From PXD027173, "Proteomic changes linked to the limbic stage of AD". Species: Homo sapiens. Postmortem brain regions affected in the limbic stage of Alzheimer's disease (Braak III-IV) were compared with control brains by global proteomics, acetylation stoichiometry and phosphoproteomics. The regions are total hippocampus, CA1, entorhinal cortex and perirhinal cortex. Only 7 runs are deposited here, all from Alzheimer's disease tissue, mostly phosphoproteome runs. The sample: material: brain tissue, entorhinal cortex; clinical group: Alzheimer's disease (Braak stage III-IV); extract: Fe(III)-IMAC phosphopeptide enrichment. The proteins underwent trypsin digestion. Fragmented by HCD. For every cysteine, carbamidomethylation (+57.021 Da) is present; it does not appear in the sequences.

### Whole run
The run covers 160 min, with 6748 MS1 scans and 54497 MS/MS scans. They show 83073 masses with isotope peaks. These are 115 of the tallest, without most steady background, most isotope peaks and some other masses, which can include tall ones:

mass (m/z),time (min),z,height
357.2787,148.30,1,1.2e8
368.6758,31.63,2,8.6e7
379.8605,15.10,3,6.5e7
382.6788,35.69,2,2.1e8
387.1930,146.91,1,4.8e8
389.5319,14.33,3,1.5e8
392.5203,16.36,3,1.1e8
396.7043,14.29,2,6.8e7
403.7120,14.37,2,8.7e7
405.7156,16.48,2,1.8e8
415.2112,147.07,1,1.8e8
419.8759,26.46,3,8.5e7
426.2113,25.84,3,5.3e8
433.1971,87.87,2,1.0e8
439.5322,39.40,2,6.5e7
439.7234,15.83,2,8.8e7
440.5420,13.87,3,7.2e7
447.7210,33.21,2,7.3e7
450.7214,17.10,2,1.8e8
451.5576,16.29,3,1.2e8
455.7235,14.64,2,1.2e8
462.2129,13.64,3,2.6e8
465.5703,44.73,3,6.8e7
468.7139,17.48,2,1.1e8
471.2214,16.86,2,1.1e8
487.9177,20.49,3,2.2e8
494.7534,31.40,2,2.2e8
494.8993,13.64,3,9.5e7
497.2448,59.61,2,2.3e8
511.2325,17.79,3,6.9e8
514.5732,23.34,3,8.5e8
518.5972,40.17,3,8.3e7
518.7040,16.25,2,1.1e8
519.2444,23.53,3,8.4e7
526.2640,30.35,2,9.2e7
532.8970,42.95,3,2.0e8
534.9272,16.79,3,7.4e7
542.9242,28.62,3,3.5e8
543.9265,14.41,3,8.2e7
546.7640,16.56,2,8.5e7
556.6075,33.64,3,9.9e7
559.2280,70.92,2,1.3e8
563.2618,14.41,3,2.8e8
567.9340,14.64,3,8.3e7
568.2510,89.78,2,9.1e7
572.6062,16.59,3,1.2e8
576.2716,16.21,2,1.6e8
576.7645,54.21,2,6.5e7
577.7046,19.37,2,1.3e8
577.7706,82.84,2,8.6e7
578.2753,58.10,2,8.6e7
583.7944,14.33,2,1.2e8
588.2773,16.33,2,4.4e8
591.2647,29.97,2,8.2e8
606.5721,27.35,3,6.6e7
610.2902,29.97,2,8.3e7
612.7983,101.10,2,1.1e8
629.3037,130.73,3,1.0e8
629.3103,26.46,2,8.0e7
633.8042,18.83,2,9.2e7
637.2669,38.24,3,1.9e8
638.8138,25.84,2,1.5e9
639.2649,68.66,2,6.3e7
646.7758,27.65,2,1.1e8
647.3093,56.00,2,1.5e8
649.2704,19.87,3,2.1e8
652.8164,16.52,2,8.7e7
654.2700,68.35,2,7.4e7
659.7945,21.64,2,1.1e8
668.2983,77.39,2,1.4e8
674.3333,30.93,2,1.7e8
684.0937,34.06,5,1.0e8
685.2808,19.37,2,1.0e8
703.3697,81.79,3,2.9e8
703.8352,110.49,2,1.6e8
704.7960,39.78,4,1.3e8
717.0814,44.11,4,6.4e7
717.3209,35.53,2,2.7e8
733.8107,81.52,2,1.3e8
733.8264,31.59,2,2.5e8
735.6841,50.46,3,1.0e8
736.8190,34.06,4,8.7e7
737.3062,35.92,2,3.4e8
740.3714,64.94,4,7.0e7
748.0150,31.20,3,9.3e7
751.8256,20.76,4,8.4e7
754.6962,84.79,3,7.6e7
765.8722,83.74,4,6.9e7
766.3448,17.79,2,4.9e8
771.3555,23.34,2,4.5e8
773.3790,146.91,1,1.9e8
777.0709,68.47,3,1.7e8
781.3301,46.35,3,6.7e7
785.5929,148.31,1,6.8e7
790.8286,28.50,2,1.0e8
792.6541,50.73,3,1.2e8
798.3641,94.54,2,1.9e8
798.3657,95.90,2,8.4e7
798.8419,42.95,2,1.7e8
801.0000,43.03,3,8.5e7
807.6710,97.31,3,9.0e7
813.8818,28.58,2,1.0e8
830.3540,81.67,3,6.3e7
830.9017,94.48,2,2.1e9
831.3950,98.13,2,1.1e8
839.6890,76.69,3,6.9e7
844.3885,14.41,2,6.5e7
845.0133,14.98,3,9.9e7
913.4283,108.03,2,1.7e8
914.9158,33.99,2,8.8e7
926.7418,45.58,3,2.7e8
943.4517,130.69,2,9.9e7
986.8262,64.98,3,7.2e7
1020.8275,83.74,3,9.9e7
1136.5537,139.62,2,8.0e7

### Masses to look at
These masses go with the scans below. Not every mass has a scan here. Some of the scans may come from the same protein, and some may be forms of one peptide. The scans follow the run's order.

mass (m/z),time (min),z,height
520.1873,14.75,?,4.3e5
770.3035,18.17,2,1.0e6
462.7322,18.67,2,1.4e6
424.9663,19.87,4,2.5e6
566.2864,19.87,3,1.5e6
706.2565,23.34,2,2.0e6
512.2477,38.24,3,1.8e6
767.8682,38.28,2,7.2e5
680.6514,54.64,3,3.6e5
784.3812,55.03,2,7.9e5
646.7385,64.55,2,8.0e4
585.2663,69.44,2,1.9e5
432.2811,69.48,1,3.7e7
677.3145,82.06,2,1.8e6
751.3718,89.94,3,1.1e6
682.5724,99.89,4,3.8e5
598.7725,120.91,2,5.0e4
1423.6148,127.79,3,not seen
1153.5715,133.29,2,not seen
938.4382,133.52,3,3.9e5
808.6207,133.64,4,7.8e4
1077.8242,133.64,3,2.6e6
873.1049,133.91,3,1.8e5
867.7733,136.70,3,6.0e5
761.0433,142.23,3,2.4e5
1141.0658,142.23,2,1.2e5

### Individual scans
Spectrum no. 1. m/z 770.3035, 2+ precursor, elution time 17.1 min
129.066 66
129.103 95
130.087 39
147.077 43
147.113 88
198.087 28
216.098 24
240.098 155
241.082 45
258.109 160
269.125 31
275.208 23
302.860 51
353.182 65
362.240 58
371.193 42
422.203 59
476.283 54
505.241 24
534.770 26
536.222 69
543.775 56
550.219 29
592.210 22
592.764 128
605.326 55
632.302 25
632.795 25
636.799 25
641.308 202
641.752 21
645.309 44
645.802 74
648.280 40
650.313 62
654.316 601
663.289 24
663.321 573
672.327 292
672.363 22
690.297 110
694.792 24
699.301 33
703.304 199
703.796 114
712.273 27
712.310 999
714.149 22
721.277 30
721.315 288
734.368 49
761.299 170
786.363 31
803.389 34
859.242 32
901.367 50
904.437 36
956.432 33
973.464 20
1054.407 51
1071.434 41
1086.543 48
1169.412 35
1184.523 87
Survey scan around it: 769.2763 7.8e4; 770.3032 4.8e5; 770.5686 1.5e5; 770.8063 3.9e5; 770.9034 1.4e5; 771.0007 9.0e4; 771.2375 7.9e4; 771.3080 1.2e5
Peaks accounted for: {"y_1": 147.11, "y_2": 275.21, "y_3": 362.24, "y_4": 476.28, "y_5": 605.33, "y_6": 734.37, "y_7": 901.37, "y_9": 1169.41, "y_10^2+": 641.75, "b_2": 258.11, "b_3": 371.19, "y_1-18": 129.10, "y_1-17": 130.09, "y_7-98": 803.39, "y_8-98": 904.44, "y_9-98": 1071.43, "y_9-98^2+": 536.22, "y_10-98": 1184.52, "y_10-98^2+": 592.76, "b_2-18": 240.10, "b_2-17": 241.08, "b_3-18": 353.18, "p-98^2+": 721.32, "p-18^2+": 761.30}
Proposed sequence: EQLS[Phospho]TS[Phospho]EENSKK
Probability correct: 0.95
From: Alpha-S2-casein (CSN1S2, P02663, Bos taurus), a common contaminant

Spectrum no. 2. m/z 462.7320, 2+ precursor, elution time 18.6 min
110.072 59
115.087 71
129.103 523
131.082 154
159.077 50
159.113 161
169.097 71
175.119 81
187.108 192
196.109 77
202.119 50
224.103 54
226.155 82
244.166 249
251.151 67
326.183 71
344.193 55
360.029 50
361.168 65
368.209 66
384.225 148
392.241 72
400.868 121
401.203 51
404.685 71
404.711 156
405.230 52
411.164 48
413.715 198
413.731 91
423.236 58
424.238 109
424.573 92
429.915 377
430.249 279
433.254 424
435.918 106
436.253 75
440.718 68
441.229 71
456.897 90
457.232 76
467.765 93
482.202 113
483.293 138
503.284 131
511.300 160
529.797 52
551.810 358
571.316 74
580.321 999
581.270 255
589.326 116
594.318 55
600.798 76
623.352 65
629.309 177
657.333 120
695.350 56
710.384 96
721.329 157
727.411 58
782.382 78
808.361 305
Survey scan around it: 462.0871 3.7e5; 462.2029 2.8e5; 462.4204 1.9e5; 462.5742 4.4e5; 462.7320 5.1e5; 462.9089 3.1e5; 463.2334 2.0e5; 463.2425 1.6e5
Peaks accounted for: {"y_5": 581.27, "b_3": 344.19, "b_6": 721.33, "b_6^2+": 361.17, "y_1-18": 129.10, "y_2-17": 187.11, "y_5-98": 483.29, "b_3-18": 326.18, "b_6-98": 623.35}
Proposed sequence: KNTT[Phospho]VPGK
Probability correct: 0.80
From: Putative uncharacterized protein encoded by LINC00471 (LINC00471, Q8N535), if the peptide is right

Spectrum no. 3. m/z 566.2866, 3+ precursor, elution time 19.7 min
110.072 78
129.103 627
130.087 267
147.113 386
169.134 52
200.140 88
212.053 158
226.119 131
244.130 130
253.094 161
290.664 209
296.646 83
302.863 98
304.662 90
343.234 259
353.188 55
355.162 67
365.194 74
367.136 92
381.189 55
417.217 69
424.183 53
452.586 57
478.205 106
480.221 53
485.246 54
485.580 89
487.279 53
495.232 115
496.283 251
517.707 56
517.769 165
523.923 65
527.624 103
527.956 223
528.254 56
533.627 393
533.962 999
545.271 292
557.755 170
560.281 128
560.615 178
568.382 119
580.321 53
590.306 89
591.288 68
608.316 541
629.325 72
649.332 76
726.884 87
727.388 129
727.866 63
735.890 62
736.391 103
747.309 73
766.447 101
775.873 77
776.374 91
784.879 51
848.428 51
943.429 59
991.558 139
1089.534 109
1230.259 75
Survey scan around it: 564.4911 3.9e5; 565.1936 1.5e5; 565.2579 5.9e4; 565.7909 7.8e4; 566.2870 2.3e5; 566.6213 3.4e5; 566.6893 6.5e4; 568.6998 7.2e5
Peaks accounted for: {"y_1": 147.11, "y_3": 343.23, "y_5": 568.38, "y_9": 1089.53, "y_9^2+": 545.27, "y_12^3+": 485.25, "y_13^2+": 784.88, "b_2": 244.13, "b_3": 381.19, "b_4": 495.23, "b_5": 608.32, "b_5^2+": 304.66, "b_6^2+": 353.19, "b_7^2+": 417.22, "b_13^2+": 775.87, "y_1-18": 129.10, "y_1-17": 130.09, "y_7-98": 766.45, "y_9-98": 991.56, "y_9-98^2+": 496.28, "y_13-98^2+": 735.89, "b_2-18": 226.12, "b_4-17": 478.21, "b_5-18": 590.31, "b_5-17": 591.29, "b_13-98^2+": 726.88, "a_5": 580.32, "p-98^3+": 533.63, "p-18^3+": 560.28, "p-17^3+": 560.62, "internal-DH": 253.09, "internal-PQE": 355.16, "internal-HNI": 365.19, "internal-DHN": 367.14, "internal-DHNI": 480.22, "internal-PQES[Phospho]PK": 747.31, "imm H": 110.07, "y_12^3+ M+1": 485.58, "b_13-98^2+ M+1": 727.39, "y_13-98^2+ M+1": 736.39, "b_13^2+ M+1": 776.37}
Proposed sequence: KDHNIPQES[Phospho]PKPVK
Probability correct: 0.99
From: Isoform 2 of Myosin-10 (MYH10, P35580-2) (or a close relative)

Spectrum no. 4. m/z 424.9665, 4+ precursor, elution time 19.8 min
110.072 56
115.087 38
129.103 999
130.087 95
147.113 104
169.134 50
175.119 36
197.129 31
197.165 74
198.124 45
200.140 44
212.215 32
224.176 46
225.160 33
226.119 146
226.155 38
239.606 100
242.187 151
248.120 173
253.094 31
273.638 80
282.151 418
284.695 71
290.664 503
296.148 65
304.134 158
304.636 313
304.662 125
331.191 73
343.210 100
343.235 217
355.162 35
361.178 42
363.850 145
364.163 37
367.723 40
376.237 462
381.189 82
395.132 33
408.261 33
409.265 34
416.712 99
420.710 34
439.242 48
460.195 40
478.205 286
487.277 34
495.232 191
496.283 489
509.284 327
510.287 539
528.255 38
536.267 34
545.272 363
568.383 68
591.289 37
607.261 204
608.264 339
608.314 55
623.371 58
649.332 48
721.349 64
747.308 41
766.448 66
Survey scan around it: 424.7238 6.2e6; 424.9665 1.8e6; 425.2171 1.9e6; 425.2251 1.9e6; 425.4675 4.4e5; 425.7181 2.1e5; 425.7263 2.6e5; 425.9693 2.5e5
Same neutral mass as scan 3, in a different charge state and at about the same time. Shared peaks include scan 3's b_3, b_4, b_5, b_5^2+, y_1, y_3, y_5 and y_9^2+.
Peaks accounted for: {"y_1": 147.11, "y_3": 343.24, "y_5": 568.38, "y_5^2+": 284.70, "y_9^2+": 545.27, "y_9^3+": 363.85, "b_3": 381.19, "b_4": 495.23, "b_4^2+": 248.12, "b_5": 608.31, "b_5^2+": 304.66, "y_1-18": 129.10, "y_1-17": 130.09, "y_7-98": 766.45, "y_9-98^2+": 496.28, "y_9-18^2+": 536.27, "b_2-18": 226.12, "b_3-17": 364.16, "b_4-17": 478.21, "b_4-17^2+": 239.61, "b_5-17": 591.29, "b_5-17^2+": 296.15, "p-17^4+": 420.71, "internal-PQE": 355.16, "internal-PQES[Phospho]PK": 747.31, "imm H": 110.07}
Proposed sequence: KDHNIPQES[Phospho]PKPVK
Probability correct: 0.99
From: Isoform 2 of Myosin-10 (MYH10, P35580-2) (or a close relative)

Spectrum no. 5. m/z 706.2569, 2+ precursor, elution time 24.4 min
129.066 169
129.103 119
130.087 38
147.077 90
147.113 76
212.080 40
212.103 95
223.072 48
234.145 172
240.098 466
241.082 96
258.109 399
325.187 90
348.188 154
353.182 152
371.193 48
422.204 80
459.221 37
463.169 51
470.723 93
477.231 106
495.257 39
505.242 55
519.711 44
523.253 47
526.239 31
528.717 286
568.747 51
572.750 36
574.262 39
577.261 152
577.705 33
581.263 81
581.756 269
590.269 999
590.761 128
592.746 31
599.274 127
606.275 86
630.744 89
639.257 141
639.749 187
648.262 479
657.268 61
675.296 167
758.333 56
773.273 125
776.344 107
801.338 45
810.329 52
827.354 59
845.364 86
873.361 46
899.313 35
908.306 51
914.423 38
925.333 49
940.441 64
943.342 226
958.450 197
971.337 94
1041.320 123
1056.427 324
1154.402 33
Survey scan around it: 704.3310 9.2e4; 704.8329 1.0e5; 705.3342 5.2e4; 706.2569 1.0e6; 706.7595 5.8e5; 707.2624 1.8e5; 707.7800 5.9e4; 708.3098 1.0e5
Against scan 1, this peptide measures about 128.09 Da lighter. Recurring here: scan 1's b_2, b_3 and y_1. Moved by the same mass: scan 1's y_3 to 234.15 (y_2 here), y_4 to 348.19 (y_3 here), y_5 to 477.23 (y_4 here), y_6 to 606.28 (y_5 here), y_7 to 773.27 (y_6 here).
Peaks accounted for: {"y_1": 147.11, "y_2": 234.15, "y_3": 348.19, "y_4": 477.23, "y_5": 606.28, "y_6": 773.27, "y_8": 1041.32, "y_9": 1154.40, "y_9^2+": 577.71, "b_2": 258.11, "b_3": 371.19, "y_1-18": 129.10, "y_1-17": 130.09, "y_4-18": 459.22, "y_6-98": 675.30, "y_7-98": 776.34, "y_8-98": 943.34, "y_9-98": 1056.43, "y_9-98^2+": 528.72, "y_10-98^2+": 592.75, "b_2-18": 240.10, "b_2-17": 241.08, "b_3-18": 353.18, "p-98^2+": 657.27}
Proposed sequence: EQLS[Phospho]TS[Phospho]EENSK
Probability correct: 0.98
From: Alpha-S2-casein (CSN1S2, P02663, Bos taurus), a common contaminant

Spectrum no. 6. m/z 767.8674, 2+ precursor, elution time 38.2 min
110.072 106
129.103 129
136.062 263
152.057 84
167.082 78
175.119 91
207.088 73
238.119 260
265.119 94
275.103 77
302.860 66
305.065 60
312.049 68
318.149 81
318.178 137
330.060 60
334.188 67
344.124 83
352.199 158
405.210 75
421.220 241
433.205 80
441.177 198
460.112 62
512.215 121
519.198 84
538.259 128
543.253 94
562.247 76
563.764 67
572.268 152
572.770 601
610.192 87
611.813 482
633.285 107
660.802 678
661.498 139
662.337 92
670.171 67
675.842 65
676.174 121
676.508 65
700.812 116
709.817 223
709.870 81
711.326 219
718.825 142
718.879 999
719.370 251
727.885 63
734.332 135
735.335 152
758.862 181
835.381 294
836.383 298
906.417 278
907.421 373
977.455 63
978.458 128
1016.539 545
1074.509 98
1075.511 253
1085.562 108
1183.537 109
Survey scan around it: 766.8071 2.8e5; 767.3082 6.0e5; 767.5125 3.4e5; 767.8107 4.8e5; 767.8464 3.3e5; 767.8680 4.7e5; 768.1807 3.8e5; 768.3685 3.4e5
Peaks accounted for: {"y_1": 175.12, "y_3": 405.21, "y_6": 719.37, "y_9": 1016.54, "y_10": 1183.54, "y_11^2+": 660.80, "y_12^2+": 711.33, "b_3": 352.20, "b_4": 519.20, "y_10-98": 1085.56, "y_11-98^2+": 611.81, "y_12-98^2+": 662.34, "b_3-18": 334.19, "b_4-98": 421.22, "p-98^2+": 718.88, "p-18^2+": 758.86, "internal-HS[Phospho]": 305.07, "imm H": 110.07}
Proposed sequence: ITHS[Phospho]PTVSQVTER
Probability correct: 0.99
From: Ankyrin-1 (ANK1, P16157)

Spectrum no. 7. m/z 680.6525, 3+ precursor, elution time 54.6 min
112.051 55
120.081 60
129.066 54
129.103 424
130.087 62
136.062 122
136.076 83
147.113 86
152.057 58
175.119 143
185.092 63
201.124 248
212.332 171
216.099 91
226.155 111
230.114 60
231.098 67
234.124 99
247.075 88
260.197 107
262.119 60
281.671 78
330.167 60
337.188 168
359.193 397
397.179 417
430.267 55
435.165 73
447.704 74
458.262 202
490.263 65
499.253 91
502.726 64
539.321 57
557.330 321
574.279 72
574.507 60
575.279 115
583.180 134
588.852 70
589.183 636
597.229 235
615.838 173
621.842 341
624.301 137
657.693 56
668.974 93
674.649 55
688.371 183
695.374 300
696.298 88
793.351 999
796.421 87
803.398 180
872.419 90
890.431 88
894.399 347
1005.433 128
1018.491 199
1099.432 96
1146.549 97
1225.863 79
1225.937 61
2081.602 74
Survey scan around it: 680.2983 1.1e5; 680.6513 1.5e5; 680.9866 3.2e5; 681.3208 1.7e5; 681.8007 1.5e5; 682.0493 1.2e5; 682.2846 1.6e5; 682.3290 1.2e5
Peaks accounted for: no ion series assigned
Proposed sequence: no reliable match

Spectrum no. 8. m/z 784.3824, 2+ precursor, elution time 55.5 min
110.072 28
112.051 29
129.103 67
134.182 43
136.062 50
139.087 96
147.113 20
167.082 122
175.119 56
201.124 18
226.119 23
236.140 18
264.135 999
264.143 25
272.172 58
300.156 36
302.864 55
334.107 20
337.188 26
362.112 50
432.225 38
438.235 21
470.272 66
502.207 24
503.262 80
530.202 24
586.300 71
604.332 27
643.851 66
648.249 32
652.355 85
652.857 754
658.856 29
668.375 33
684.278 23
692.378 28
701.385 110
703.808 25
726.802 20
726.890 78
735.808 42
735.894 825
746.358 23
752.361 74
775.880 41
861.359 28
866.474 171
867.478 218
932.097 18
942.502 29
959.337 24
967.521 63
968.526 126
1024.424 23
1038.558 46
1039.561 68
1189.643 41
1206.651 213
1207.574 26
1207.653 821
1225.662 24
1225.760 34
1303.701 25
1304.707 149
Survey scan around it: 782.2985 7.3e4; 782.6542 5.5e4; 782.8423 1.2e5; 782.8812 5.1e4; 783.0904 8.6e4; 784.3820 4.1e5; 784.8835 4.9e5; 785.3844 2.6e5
Peaks accounted for: {"y_1": 175.12, "y_4": 470.27, "y_6": 668.38, "y_8": 866.47, "y_9": 967.52, "y_10": 1038.56, "y_12": 1206.65, "y_13": 1303.70, "y_13^2+": 652.36, "b_3": 362.11, "b_5": 530.20, "b_2-98": 167.08, "b_3-98": 264.14, "b_5-98": 432.23, "b_6-98": 503.26, "b_7-18": 684.28, "a_5": 502.21, "internal-TPT": 300.16, "internal-PPAA": 337.19, "internal-PPAAT": 438.24}
Proposed sequence: S[Phospho]PPPAATPTPTPPTR
Probability correct: 0.99
From: Epsin-1 (EPN1, Q9Y6I3)

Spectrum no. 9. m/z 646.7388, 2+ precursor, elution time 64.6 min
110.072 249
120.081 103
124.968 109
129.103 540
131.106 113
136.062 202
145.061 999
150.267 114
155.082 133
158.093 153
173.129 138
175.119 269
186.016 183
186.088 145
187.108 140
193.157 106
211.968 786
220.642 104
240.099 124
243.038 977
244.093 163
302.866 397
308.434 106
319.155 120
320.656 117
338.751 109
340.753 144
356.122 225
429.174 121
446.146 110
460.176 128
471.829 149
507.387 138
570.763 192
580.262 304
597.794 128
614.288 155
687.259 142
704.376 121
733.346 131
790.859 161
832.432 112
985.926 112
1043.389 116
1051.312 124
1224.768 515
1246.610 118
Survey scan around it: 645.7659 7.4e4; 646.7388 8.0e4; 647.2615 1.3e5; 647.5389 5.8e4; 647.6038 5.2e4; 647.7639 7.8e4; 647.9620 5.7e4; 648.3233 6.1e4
Peaks accounted for: {"y_1": 186.02, "y_2": 243.04, "y_3": 356.12, "b_2": 186.09, "b_4": 429.17, "b_6": 687.26, "y_2-98": 145.06, "a_2": 158.09}
Proposed sequence: NANEEEYSIGS[Phospho]
Probability correct: 0.99
From: Alpha-S2-casein (CSN1S2, P02663, Bos taurus), a common contaminant

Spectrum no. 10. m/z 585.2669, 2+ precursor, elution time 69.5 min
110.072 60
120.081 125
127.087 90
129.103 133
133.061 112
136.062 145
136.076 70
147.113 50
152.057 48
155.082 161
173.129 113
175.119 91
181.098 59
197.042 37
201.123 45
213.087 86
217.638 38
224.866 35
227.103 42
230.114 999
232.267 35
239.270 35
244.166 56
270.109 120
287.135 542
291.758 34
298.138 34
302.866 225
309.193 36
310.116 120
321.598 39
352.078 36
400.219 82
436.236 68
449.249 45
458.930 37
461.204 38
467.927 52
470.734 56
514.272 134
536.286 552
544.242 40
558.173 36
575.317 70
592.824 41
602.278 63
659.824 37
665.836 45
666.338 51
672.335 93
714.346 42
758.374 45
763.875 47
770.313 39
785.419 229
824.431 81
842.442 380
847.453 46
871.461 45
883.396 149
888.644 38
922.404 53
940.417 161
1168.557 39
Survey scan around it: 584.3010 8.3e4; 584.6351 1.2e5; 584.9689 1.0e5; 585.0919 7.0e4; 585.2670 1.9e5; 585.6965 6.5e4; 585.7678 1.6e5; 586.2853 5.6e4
Peaks accounted for: {"y_1": 133.06, "y_2": 230.11, "y_3": 287.14, "y_4": 400.22, "b_2": 310.12, "b_6": 770.31, "b_7": 883.40, "b_8": 940.42, "y_2-17": 213.09, "y_3-17": 270.11, "b_3-98": 309.19, "b_6-98": 672.34, "b_7-98": 785.42, "b_8-98": 842.44, "b_8-18": 922.40, "internal-GP-28": 127.09, "internal-GP": 155.08, "internal-PE": 227.10, "internal-PESF": 461.20, "imm F": 120.08}
Proposed sequence: KT[Phospho]PESFLGPN
Probability correct: 0.95
Other candidates: KTPES[Phospho]FLGPN, probability 0.05
The fragments leave the site open.
From: Epsin-1 (EPN1, Q9Y6I3) (or a close relative)

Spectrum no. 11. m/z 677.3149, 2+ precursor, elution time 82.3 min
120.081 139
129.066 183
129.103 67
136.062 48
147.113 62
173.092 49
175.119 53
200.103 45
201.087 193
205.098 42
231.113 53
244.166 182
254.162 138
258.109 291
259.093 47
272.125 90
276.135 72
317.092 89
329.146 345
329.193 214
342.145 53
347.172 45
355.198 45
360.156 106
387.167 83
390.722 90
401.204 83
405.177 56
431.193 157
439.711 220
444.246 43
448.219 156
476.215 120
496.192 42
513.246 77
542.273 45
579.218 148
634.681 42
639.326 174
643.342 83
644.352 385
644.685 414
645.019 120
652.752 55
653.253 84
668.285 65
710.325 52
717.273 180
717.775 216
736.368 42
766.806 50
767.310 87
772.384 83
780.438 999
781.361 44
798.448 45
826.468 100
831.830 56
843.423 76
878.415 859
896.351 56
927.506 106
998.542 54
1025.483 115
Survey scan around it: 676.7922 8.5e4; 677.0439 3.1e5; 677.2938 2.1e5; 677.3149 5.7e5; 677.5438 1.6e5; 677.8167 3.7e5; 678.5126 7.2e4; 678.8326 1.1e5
Peaks accounted for: {"y_1": 175.12, "y_3": 329.19, "y_4": 496.19, "y_6": 710.33, "y_7": 781.36, "y_8": 878.42, "y_8^2+": 439.71, "y_9": 1025.48, "y_9^2+": 513.25, "b_2": 129.07, "b_3": 258.11, "b_4": 329.15, "b_5": 476.22, "y_8-98": 780.44, "y_8-98^2+": 390.72, "y_8-17^2+": 431.19, "y_9-98": 927.51, "y_10-98": 998.54, "a_5": 448.22, "internal-AT": 173.09, "internal-AE": 201.09, "internal-AEA": 272.13, "imm F": 120.08}
Proposed sequence: GAEAFPATLS[Phospho]PGR
Probability correct: 0.98
From: Serine/threonine-protein kinase LMTK1 (AATK, Q6ZMQ8)

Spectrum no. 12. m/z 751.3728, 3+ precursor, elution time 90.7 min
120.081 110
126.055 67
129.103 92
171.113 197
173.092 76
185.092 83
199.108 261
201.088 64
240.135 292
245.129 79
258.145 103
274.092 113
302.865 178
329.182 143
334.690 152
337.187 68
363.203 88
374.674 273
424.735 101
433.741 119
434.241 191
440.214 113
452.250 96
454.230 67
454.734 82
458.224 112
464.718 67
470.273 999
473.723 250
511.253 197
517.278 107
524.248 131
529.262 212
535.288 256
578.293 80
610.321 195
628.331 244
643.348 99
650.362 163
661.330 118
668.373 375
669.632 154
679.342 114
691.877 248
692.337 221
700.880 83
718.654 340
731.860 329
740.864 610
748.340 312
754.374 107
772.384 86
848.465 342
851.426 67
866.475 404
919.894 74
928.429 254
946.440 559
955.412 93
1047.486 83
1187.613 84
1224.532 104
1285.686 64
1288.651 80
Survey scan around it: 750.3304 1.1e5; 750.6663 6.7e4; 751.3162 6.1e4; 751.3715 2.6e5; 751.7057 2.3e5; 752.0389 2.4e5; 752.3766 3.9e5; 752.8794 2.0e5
Peaks accounted for: {"y_4": 470.27, "y_6": 748.34, "y_6^2+": 374.67, "y_8": 946.44, "y_8^2+": 473.72, "y_9": 1047.49, "y_9^2+": 524.25, "y_13^2+": 692.34, "y_14^2+": 740.86, "b_3": 258.15, "b_4": 329.18, "b_5": 458.22, "b_6": 529.26, "b_7": 628.33, "b_9": 772.38, "y_6-98": 650.36, "y_8-98": 848.47, "y_8-18": 928.43, "y_8-98^2+": 424.74, "y_8-18^2+": 464.72, "y_13-98": 1285.69, "y_13-98^2+": 643.35, "y_14-98^2+": 691.88, "y_14-18^2+": 731.86, "b_3-18": 240.14, "b_5-18": 440.21, "b_6-18": 511.25, "b_7-18": 610.32, "b_9-18": 754.37, "b_10-18": 851.43, "b_14-18": 1187.61, "b_15-18": 1288.65, "internal-AV": 171.11, "internal-AT": 173.09, "internal-SP": 185.09, "internal-TP": 199.11, "internal-AE": 201.09, "internal-PPAA": 337.19, "internal-PPPA": 363.20, "internal-PPPAA": 434.24, "internal-PPPAAT": 535.29}
Proposed sequence: GSLAEAVGSPPPAATPTPT[Phospho]PPTR
Probability correct: 0.60
Other candidates: GSLAEAVGSPPPAATPT[Phospho]PTPPTR, probability 0.35
The fragments leave the site open.
From: Epsin-1 (EPN1, Q9Y6I3)

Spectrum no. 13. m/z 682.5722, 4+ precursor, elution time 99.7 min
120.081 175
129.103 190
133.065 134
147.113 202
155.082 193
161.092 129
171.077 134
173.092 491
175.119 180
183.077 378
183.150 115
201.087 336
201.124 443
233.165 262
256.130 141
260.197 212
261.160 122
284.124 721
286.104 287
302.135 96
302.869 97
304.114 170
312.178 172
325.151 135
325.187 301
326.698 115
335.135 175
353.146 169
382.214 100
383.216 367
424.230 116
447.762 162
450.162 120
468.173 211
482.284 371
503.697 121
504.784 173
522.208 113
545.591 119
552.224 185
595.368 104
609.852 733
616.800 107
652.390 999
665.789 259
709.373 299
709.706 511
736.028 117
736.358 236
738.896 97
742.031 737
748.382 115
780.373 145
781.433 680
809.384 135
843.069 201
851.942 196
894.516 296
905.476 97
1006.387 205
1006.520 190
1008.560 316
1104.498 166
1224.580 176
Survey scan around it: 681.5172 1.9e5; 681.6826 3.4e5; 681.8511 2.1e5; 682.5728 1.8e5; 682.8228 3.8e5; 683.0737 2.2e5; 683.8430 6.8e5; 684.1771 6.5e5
Peaks accounted for: {"y_1": 175.12, "y_2": 312.18, "y_3": 383.22, "y_4": 482.28, "y_5": 595.37, "y_6": 652.39, "y_6^2+": 326.70, "y_7": 781.43, "y_8": 894.52, "y_8^2+": 447.76, "y_9": 1008.56, "y_9^2+": 504.78, "y_11^2+": 609.85, "y_13^2+": 738.90, "y_15^2+": 851.94, "y_19^3+": 742.03, "y_20^3+": 780.37, "y_21^3+": 809.38, "y_22^3+": 843.07, "b_2": 201.09, "b_3": 302.14, "y_7-18^2+": 382.21, "b_2-18": 183.08, "b_3-18": 284.12, "a_2": 173.09, "internal-TSD-18": 286.10, "internal-TSD": 304.11, "internal-PLN": 325.19, "internal-PSRT[Phospho]": 522.21}
Proposed sequence: EATSDPSRT[Phospho]PEEEPLNLEGLVAHR
Probability correct: 0.45
Other candidates: EATSDPS[Phospho]RTPEEEPLNLEGLVAHR, probability 0.40; EATS[Phospho]DPSRTPEEEPLNLEGLVAHR, probability 0.15
The fragments leave the site open.
From: Tensin-1 (TNS1, Q9HBL0)

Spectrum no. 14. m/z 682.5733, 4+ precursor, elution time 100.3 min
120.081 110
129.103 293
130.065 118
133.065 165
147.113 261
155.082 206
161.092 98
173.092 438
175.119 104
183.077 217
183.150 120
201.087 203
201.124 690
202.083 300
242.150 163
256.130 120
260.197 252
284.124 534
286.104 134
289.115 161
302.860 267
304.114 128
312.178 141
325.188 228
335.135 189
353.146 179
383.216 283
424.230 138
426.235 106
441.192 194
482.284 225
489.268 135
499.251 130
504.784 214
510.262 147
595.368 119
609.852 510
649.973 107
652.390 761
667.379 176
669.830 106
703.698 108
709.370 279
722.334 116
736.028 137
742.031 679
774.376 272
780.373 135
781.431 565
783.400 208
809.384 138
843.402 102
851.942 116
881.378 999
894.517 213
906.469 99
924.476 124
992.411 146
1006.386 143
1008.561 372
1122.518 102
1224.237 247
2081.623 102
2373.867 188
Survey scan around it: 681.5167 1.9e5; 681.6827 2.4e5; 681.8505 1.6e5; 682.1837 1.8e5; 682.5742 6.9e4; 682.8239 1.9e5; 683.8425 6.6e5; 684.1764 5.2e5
Peaks accounted for: {"y_1": 175.12, "y_2": 312.18, "y_3": 383.22, "y_4": 482.28, "y_5": 595.37, "y_6": 652.39, "y_7": 781.43, "y_8": 894.52, "y_9": 1008.56, "y_9^2+": 504.78, "y_11^2+": 609.85, "y_15^2+": 851.94, "y_19^3+": 742.03, "y_20^3+": 780.37, "y_21^3+": 809.38, "b_2": 201.09, "b_2-18": 183.08, "b_3-18": 284.12, "a_2": 173.09, "internal-TSD-18": 286.10, "internal-TSD": 304.11, "internal-PLN": 325.19}
Proposed sequence: EATSDPSRT[Phospho]PEEEPLNLEGLVAHR
Probability correct: 0.40
Other candidates: EATSDPS[Phospho]RTPEEEPLNLEGLVAHR, probability 0.30; EAT[Phospho]SDPSRTPEEEPLNLEGLVAHR, probability 0.15; EATS[Phospho]DPSRTPEEEPLNLEGLVAHR, probability 0.10
The fragments leave the site open.
From: Tensin-1 (TNS1, Q9HBL0)

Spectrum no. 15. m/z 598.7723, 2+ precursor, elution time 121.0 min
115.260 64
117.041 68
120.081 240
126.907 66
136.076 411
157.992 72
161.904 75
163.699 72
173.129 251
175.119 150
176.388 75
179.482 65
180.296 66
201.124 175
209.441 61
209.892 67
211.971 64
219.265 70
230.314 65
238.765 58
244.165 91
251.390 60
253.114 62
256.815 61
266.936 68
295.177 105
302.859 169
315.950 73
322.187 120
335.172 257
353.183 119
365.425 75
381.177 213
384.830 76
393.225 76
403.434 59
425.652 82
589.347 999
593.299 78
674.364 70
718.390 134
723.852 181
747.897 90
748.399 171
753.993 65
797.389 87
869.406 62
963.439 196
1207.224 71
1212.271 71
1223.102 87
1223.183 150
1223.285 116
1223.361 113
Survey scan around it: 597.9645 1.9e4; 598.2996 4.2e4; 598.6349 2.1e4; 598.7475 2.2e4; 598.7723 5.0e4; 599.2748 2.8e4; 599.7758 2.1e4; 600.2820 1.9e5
Peaks accounted for: {"y_1": 175.12, "y_2": 322.19, "y_3": 393.23, "y_5": 589.35, "y_5^2+": 295.18, "y_6": 718.39, "b_4-98": 381.18, "imm F": 120.08}
Proposed sequence: [Gln->pyro-Glu]-QSS[Phospho]LEPVAFR
Probability correct: 0.60
Other candidates: [Gln->pyro-Glu]-QS[Phospho]SLEPVAFR, probability 0.40
The fragments leave the site open.
From: Isoform 3 of Coronin-7 (CORO7, P57737-3) (or a close relative)

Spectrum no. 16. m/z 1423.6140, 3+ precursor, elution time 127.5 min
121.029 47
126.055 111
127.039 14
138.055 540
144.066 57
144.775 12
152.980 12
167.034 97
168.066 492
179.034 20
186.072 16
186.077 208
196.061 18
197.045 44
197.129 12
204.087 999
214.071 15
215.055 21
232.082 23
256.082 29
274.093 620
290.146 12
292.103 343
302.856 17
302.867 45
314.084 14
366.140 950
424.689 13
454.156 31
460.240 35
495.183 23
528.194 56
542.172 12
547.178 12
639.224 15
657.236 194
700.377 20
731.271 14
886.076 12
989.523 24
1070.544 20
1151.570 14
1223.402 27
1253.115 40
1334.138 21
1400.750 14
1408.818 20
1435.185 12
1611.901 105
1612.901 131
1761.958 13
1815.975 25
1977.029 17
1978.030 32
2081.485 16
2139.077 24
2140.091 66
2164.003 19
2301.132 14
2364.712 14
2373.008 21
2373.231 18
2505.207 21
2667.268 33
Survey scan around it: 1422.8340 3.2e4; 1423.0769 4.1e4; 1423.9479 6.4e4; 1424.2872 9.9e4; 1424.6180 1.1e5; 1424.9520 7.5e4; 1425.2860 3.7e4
Peaks accounted for: no ion series assigned
Proposed sequence: unknown

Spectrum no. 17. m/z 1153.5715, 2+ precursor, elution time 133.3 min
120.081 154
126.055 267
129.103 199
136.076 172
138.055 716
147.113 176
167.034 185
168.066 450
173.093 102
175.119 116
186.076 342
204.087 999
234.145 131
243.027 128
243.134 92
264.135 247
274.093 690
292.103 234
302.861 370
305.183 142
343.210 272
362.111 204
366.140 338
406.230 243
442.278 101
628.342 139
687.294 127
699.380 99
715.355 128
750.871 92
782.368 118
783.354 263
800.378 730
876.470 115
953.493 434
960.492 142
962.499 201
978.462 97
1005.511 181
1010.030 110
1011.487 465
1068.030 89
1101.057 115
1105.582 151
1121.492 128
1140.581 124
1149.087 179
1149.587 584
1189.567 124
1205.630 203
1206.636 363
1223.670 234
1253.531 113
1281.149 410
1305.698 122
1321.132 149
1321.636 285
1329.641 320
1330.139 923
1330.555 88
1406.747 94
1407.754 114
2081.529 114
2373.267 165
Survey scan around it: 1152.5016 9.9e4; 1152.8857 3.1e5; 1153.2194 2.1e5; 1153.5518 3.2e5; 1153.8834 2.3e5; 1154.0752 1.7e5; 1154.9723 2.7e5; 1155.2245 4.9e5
Peaks accounted for: {"y_1": 175.12, "y_3": 343.21, "y_4": 442.28, "y_7": 699.38, "b_2": 173.09, "y_14-17": 1407.75}
Proposed sequence: TALPTSGSS[Phospho]AGELELLAGEVPAR
Probability correct: 0.60
Other candidates: TALPTSGS[Phospho]SAGELELLAGEVPAR, probability 0.10; TALPTS[Phospho]GSSAGELELLAGEVPAR, probability 0.05; T[Phospho]ALPTSGSSAGELELLAGEVPAR, probability 0.05
The fragments leave the site open.
From: Epsin-1 (EPN1, Q9Y6I3)

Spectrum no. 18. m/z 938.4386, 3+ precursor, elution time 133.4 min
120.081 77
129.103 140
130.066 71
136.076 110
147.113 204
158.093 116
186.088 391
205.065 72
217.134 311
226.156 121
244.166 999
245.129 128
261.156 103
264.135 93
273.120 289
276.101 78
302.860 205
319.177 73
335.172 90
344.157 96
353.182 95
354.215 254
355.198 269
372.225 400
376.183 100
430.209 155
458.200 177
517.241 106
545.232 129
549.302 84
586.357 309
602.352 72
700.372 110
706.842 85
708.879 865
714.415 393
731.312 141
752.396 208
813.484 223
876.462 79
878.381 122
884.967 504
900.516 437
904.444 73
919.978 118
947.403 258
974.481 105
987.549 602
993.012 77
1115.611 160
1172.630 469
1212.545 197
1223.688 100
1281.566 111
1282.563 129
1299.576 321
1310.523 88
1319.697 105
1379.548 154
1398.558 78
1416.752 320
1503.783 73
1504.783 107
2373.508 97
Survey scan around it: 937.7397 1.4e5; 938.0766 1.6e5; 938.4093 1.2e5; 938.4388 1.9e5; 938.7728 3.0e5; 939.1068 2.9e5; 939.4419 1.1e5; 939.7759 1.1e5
Peaks accounted for: {"y_1": 147.11, "y_2": 244.17, "y_3": 372.23, "y_5": 586.36, "y_6": 714.42, "y_7": 813.48, "y_8": 900.52, "y_9": 987.55, "y_10": 1115.61, "y_11": 1172.63, "y_12": 1319.70, "y_13": 1416.75, "y_13^2+": 708.88, "y_14": 1503.78, "y_14^2+": 752.40, "y_17^2+": 884.97, "b_2": 186.09, "b_3": 273.12, "b_5": 458.20, "b_6": 545.23, "b_7": 731.31, "b_8": 878.38, "b_12": 1310.52, "y_1-18": 129.10, "y_2-18": 226.16, "y_3-18": 354.22, "y_3-17": 355.20, "y_10-18^2+": 549.30, "y_13-17^2+": 700.37, "y_19-98^2+": 993.01, "b_9-98": 947.40, "b_12-98": 1212.55, "b_13-98": 1299.58, "b_13-18": 1379.55, "a_2": 158.09, "a_6": 517.24, "internal-PF-28": 217.13, "internal-PF": 245.13, "internal-ASGQ": 344.16, "internal-PPAS": 353.18, "internal-PFGQ": 430.21, "imm F": 120.08, "y_14 M+1": 1504.78}
Proposed sequence: NASGQSWFS[Phospho]PPASPFGQSSVQTIQPK
Probability correct: 0.99
From: Neurensin-2 (NRSN2, Q9GZP1)

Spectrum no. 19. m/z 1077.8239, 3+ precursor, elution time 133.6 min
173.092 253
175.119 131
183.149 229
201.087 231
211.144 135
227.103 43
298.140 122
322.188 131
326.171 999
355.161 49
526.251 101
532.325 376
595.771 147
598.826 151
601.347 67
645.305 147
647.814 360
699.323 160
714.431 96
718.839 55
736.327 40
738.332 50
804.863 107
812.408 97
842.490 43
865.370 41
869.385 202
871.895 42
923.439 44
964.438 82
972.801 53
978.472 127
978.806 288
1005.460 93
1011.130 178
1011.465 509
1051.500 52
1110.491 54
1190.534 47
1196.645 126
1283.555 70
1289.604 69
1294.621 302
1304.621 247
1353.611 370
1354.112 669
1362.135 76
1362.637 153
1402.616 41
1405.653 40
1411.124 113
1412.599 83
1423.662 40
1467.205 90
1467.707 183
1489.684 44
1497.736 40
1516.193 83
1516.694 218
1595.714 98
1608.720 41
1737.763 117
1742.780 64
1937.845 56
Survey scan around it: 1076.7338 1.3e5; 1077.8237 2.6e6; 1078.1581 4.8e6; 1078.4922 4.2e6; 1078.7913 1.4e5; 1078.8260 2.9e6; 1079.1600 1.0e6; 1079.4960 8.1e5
Peaks accounted for: {"y_1": 175.12, "y_2": 322.19, "y_4": 532.33, "y_5": 699.32, "y_6": 812.41, "y_10": 1294.62, "y_10^2+": 647.81, "y_11": 1423.66, "y_13": 1595.71, "y_14": 1742.78, "y_14^2+": 871.90, "y_23^2+": 1353.61, "y_24^2+": 1411.12, "y_26^2+": 1516.19, "y_26^3+": 1011.13, "b_2": 201.09, "b_3": 298.14, "b_5": 526.25, "b_14": 1489.68, "b_18": 1937.85, "y_5-98": 601.35, "y_6-98": 714.43, "y_7-98": 842.49, "y_7-17": 923.44, "y_8-17": 1051.50, "y_10-98": 1196.65, "y_10-98^2+": 598.83, "y_11-18": 1405.65, "y_13-98": 1497.74, "y_23-98^2+": 1304.62, "y_24-98^2+": 1362.14, "y_24-17^2+": 1402.62, "y_26-98^2+": 1467.21, "a_2": 173.09, "internal-PL-28": 183.15, "internal-PL": 211.14, "internal-EP": 227.10, "internal-PLD": 326.17, "internal-PEQ": 355.16, "y_26^3+ M+1": 1011.47, "y_23^2+ M+1": 1354.11, "y_24-98^2+ M+1": 1362.64, "y_26-98^2+ M+1": 1467.71, "y_26^2+ M+1": 1516.69}
Proposed sequence: AEPLDPEADSHVEVFGDEPEQQLS[Phospho]PIFR
Probability correct: 0.99
From: Neurensin-2 (NRSN2, Q9GZP1)

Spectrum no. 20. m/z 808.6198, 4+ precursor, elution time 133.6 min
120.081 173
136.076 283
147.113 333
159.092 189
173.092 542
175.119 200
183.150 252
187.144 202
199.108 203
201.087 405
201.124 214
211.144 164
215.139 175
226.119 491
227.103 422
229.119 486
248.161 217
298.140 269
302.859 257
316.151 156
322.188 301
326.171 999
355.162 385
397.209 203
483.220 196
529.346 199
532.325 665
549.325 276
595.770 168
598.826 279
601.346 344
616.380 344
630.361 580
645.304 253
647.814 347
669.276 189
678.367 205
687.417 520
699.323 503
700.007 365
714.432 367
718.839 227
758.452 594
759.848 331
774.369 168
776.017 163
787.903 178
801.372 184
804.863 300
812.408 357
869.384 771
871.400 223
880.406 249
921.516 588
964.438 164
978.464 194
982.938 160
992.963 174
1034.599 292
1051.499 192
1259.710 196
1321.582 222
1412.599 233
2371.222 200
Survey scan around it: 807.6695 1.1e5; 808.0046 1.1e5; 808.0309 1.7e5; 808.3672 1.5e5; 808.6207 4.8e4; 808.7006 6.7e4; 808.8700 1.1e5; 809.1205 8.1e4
The same neutral mass as scan 19, at another charge and at about the same time. The peaks in common include scan 19's b_2, b_3, y_1, y_2, y_4, y_5, y_6 and y_10^2+.
Peaks accounted for: {"y_1": 175.12, "y_2": 322.19, "y_4": 532.33, "y_5": 699.32, "y_6": 812.41, "y_10^2+": 647.81, "b_2": 201.09, "b_3": 298.14, "y_5-98": 601.35, "y_6-98": 714.43, "y_8-17": 1051.50, "y_10-98^2+": 598.83, "a_2": 173.09, "internal-PLD": 326.17, "internal-PEQ": 355.16, "internal-PEQQ": 483.22, "imm F": 120.08}
Proposed sequence: AEPLDPEADSHVEVFGDEPEQQLS[Phospho]PIFR
Probability correct: 0.90
From: Neurensin-2 (NRSN2, Q9GZP1)

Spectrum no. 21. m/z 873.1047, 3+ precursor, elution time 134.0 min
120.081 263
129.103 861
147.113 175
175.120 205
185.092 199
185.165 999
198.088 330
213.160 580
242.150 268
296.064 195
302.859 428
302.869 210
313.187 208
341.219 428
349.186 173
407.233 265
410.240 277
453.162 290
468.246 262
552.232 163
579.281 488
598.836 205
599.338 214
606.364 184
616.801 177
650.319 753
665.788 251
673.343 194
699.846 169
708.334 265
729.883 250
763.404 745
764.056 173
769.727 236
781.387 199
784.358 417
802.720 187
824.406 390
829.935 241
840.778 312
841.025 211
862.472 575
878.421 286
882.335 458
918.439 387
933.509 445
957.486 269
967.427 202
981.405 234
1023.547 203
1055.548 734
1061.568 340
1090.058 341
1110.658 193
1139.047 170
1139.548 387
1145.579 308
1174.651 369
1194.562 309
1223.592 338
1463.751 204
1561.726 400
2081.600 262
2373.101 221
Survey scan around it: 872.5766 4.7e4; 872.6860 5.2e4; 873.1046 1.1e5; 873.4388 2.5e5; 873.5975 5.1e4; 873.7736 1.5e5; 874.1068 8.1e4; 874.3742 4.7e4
Peaks accounted for: {"y_1": 147.11, "y_3": 407.23, "y_5": 579.28, "y_6": 650.32, "y_7": 763.40, "y_8": 862.47, "y_9": 933.51, "y_10": 1061.57, "y_11": 1174.65, "y_18^2+": 957.49, "y_20^2+": 1055.55, "y_21^2+": 1139.05, "b_2": 213.16, "b_3": 341.22, "b_12^2+": 665.79, "b_16^2+": 878.42, "y_1-18": 129.10, "y_11-64": 1110.66, "y_20-64^2+": 1023.55, "y_21-98^2+": 1090.06, "y_22-17^2+": 1194.56, "b_4-98": 410.24, "b_6-98": 606.36, "b_12-98^2+": 616.80, "b_13-98^2+": 673.34, "b_14-98^2+": 729.88, "a_2": 185.17, "internal-LQ": 242.15, "internal-QS[Phospho]": 296.06, "internal-LQA": 313.19, "y_21^2+ M+1": 1139.55}
Proposed sequence: VLQS[Phospho]PVSSEDHAILQAVIAGDLM[Oxidation]K
Probability correct: 0.99
From: Diacylglycerol kinase iota (DGKI, O75912)

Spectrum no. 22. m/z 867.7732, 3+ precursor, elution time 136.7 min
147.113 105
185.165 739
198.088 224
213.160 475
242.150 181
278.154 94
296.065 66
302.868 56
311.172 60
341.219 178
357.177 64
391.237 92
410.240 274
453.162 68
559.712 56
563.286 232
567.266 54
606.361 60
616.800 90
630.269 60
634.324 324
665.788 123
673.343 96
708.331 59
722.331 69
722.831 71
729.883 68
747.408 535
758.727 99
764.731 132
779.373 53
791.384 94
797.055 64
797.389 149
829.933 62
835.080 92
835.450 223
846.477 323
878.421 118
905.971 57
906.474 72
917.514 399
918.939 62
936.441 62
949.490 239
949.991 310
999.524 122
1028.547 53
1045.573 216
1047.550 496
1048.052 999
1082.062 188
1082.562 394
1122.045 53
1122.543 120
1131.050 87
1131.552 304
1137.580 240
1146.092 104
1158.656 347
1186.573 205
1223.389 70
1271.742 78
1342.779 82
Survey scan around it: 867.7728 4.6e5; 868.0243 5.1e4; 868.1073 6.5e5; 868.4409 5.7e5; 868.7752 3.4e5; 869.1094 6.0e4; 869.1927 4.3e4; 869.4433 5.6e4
Compared with scan 21, the neutral mass is about 15.99 Da lighter. Recurring here: scan 21's b_2, b_3, b_12^2+, b_16^2+ and y_1. Shifted by that mass: scan 21's y_3 to 391.24, y_5 to 563.29, y_6 to 634.32, y_7 to 747.41, y_8 to 846.48.
Peaks accounted for: {"y_1": 147.11, "y_2": 278.15, "y_3": 391.24, "y_5": 563.29, "y_6": 634.32, "y_7": 747.41, "y_8": 846.48, "y_9": 917.51, "y_10": 1045.57, "y_11": 1158.66, "y_12": 1271.74, "y_13": 1342.78, "y_17^2+": 905.97, "y_18^2+": 949.49, "y_20^2+": 1047.55, "y_21^2+": 1131.05, "y_22^3+": 797.06, "b_2": 213.16, "b_3": 341.22, "b_11^2+": 630.27, "b_12^2+": 665.79, "b_13^2+": 722.33, "b_16^2+": 878.42, "y_10-17": 1028.55, "y_21-98^2+": 1082.06, "y_21-18^2+": 1122.05, "y_21-17^2+": 1122.54, "y_22-98^2+": 1146.09, "y_22-17^2+": 1186.57, "b_4-98": 410.24, "b_6-98": 606.36, "b_12-98^2+": 616.80, "b_13-98^2+": 673.34, "b_14-98^2+": 729.88, "a_2": 185.17, "internal-LQ": 242.15, "internal-QS[Phospho]": 296.07, "internal-IAGD": 357.18, "b_13^2+ M+1": 722.83, "y_22^3+ M+1": 797.39, "y_17^2+ M+1": 906.47, "y_18^2+ M+1": 949.99, "y_20^2+ M+1": 1048.05, "y_21-98^2+ M+1": 1082.56}
Proposed sequence: VLQS[Phospho]PVSSEDHAILQAVIAGDLMK
Probability correct: 0.99
From: Diacylglycerol kinase iota (DGKI, O75912)

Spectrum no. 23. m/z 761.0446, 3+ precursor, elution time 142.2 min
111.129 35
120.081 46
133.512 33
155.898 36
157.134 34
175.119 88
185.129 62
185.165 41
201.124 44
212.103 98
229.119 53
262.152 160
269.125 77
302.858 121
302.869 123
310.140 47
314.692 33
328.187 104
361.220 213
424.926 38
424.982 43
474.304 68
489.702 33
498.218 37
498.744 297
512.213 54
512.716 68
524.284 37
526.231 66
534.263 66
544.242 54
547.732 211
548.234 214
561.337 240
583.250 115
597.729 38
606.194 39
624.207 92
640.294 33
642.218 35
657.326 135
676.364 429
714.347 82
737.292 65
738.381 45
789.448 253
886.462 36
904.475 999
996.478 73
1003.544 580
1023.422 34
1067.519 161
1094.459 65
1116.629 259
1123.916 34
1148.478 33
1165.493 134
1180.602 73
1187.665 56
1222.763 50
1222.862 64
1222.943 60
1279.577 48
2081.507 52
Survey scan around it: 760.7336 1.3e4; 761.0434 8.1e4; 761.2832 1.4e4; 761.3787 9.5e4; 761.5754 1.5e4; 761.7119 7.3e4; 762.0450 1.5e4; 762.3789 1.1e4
Peaks accounted for: {"y_1": 175.12, "y_2": 262.15, "y_3": 361.22, "y_4": 474.30, "y_5": 561.34, "y_6": 676.36, "y_7": 789.45, "y_8": 904.48, "y_9": 1003.54, "y_10": 1116.63, "y_11": 1187.67, "b_5": 642.22, "b_9": 1023.42, "b_10": 1094.46, "b_11": 1165.49, "y_8-18": 886.46, "b_3-98": 310.14, "b_5-98": 544.24, "b_5-18": 624.21, "b_6-98": 657.33, "b_6-18": 737.29, "b_7-98": 714.35, "b_10-98": 996.48, "b_11-98": 1067.52, "b_11-17": 1148.48, "b_12-98": 1180.60, "internal-AL-28": 157.13, "internal-AL": 185.13, "internal-SL": 201.12, "internal-PN": 212.10, "internal-DL": 229.12, "internal-GPN": 269.13, "internal-LVD": 328.19, "imm F": 120.08}
Proposed sequence: T[Phospho]PESFLGPNAALVDLDSLVSR
Probability correct: 0.95
From: Epsin-1 (EPN1, Q9Y6I3)

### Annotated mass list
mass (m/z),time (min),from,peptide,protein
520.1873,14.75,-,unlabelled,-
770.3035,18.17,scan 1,EQLS[Phospho]TS[Phospho]EENSKK,"CSN1S2 of Bos taurus, a contaminant"
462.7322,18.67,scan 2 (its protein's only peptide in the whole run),KNTT[Phospho]VPGK (uncertain),"LINC00471, if the peptide is right (rests on one peptide)"
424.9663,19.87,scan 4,KDHNIPQES[Phospho]PKPVK,MYH10 (or a close relative)
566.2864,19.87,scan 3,KDHNIPQES[Phospho]PKPVK,MYH10 (or a close relative)
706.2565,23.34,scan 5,EQLS[Phospho]TS[Phospho]EENSK,"CSN1S2 of Bos taurus, a contaminant"
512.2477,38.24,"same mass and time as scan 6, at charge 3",ITHS[Phospho]PTVSQVTER,ANK1
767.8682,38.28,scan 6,ITHS[Phospho]PTVSQVTER,ANK1
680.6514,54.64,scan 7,unlabelled,-
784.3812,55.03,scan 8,S[Phospho]PPPAATPTPTPPTR,EPN1
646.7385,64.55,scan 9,NANEEEYSIGS[Phospho],"CSN1S2 of Bos taurus, a contaminant"
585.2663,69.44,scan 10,KT[Phospho]PESFLGPN (site uncertain),EPN1 (or a close relative)
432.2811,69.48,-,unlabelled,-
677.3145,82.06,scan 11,GAEAFPATLS[Phospho]PGR,AATK
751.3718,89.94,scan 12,GSLAEAVGSPPPAATPTPT[Phospho]PPTR (site uncertain),EPN1
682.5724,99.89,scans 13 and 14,EATSDPSRT[Phospho]PEEEPLNLEGLVAHR (site uncertain),TNS1
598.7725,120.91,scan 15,[Gln->pyro-Glu]-QSS[Phospho]LEPVAFR (site uncertain),CORO7 (or a close relative)
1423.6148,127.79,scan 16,unlabelled,-
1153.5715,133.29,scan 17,TALPTSGSS[Phospho]AGELELLAGEVPAR (site uncertain),EPN1
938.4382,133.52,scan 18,NASGQSWFS[Phospho]PPASPFGQSSVQTIQPK,NRSN2
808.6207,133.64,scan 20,AEPLDPEADSHVEVFGDEPEQQLS[Phospho]PIFR,NRSN2
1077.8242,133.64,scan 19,AEPLDPEADSHVEVFGDEPEQQLS[Phospho]PIFR,NRSN2
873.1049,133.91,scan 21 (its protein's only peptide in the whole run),VLQS[Phospho]PVSSEDHAILQAVIAGDLM[Oxidation]K,DGKI (rests on one peptide)
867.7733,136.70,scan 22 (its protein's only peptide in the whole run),VLQS[Phospho]PVSSEDHAILQAVIAGDLMK,DGKI (rests on one peptide)
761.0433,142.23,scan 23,T[Phospho]PESFLGPNAALVDLDSLVSR,EPN1
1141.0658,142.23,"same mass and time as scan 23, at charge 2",T[Phospho]PESFLGPNAALVDLDSLVSR,EPN1

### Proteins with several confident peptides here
- Scans 1, 5 and 9: 3 peptides of Alpha-S2-casein (CSN1S2, P02663, Bos taurus), a common contaminant. These scans cover residues 61-71 and 141-152 of its 222 residues.
- Scans 8, 10, 12, 17 and 23: 5 peptides of Epsin-1 (EPN1, Q9Y6I3). These scans cover residues 412-434 and 446-490 of its 576 residues. 1 of the peptides could also come from a close relative.
- Scans 18, 19 and 20: 2 peptides of Neurensin-2 (NRSN2, Q9GZP1). These scans cover residues 148-201 of its 204 residues.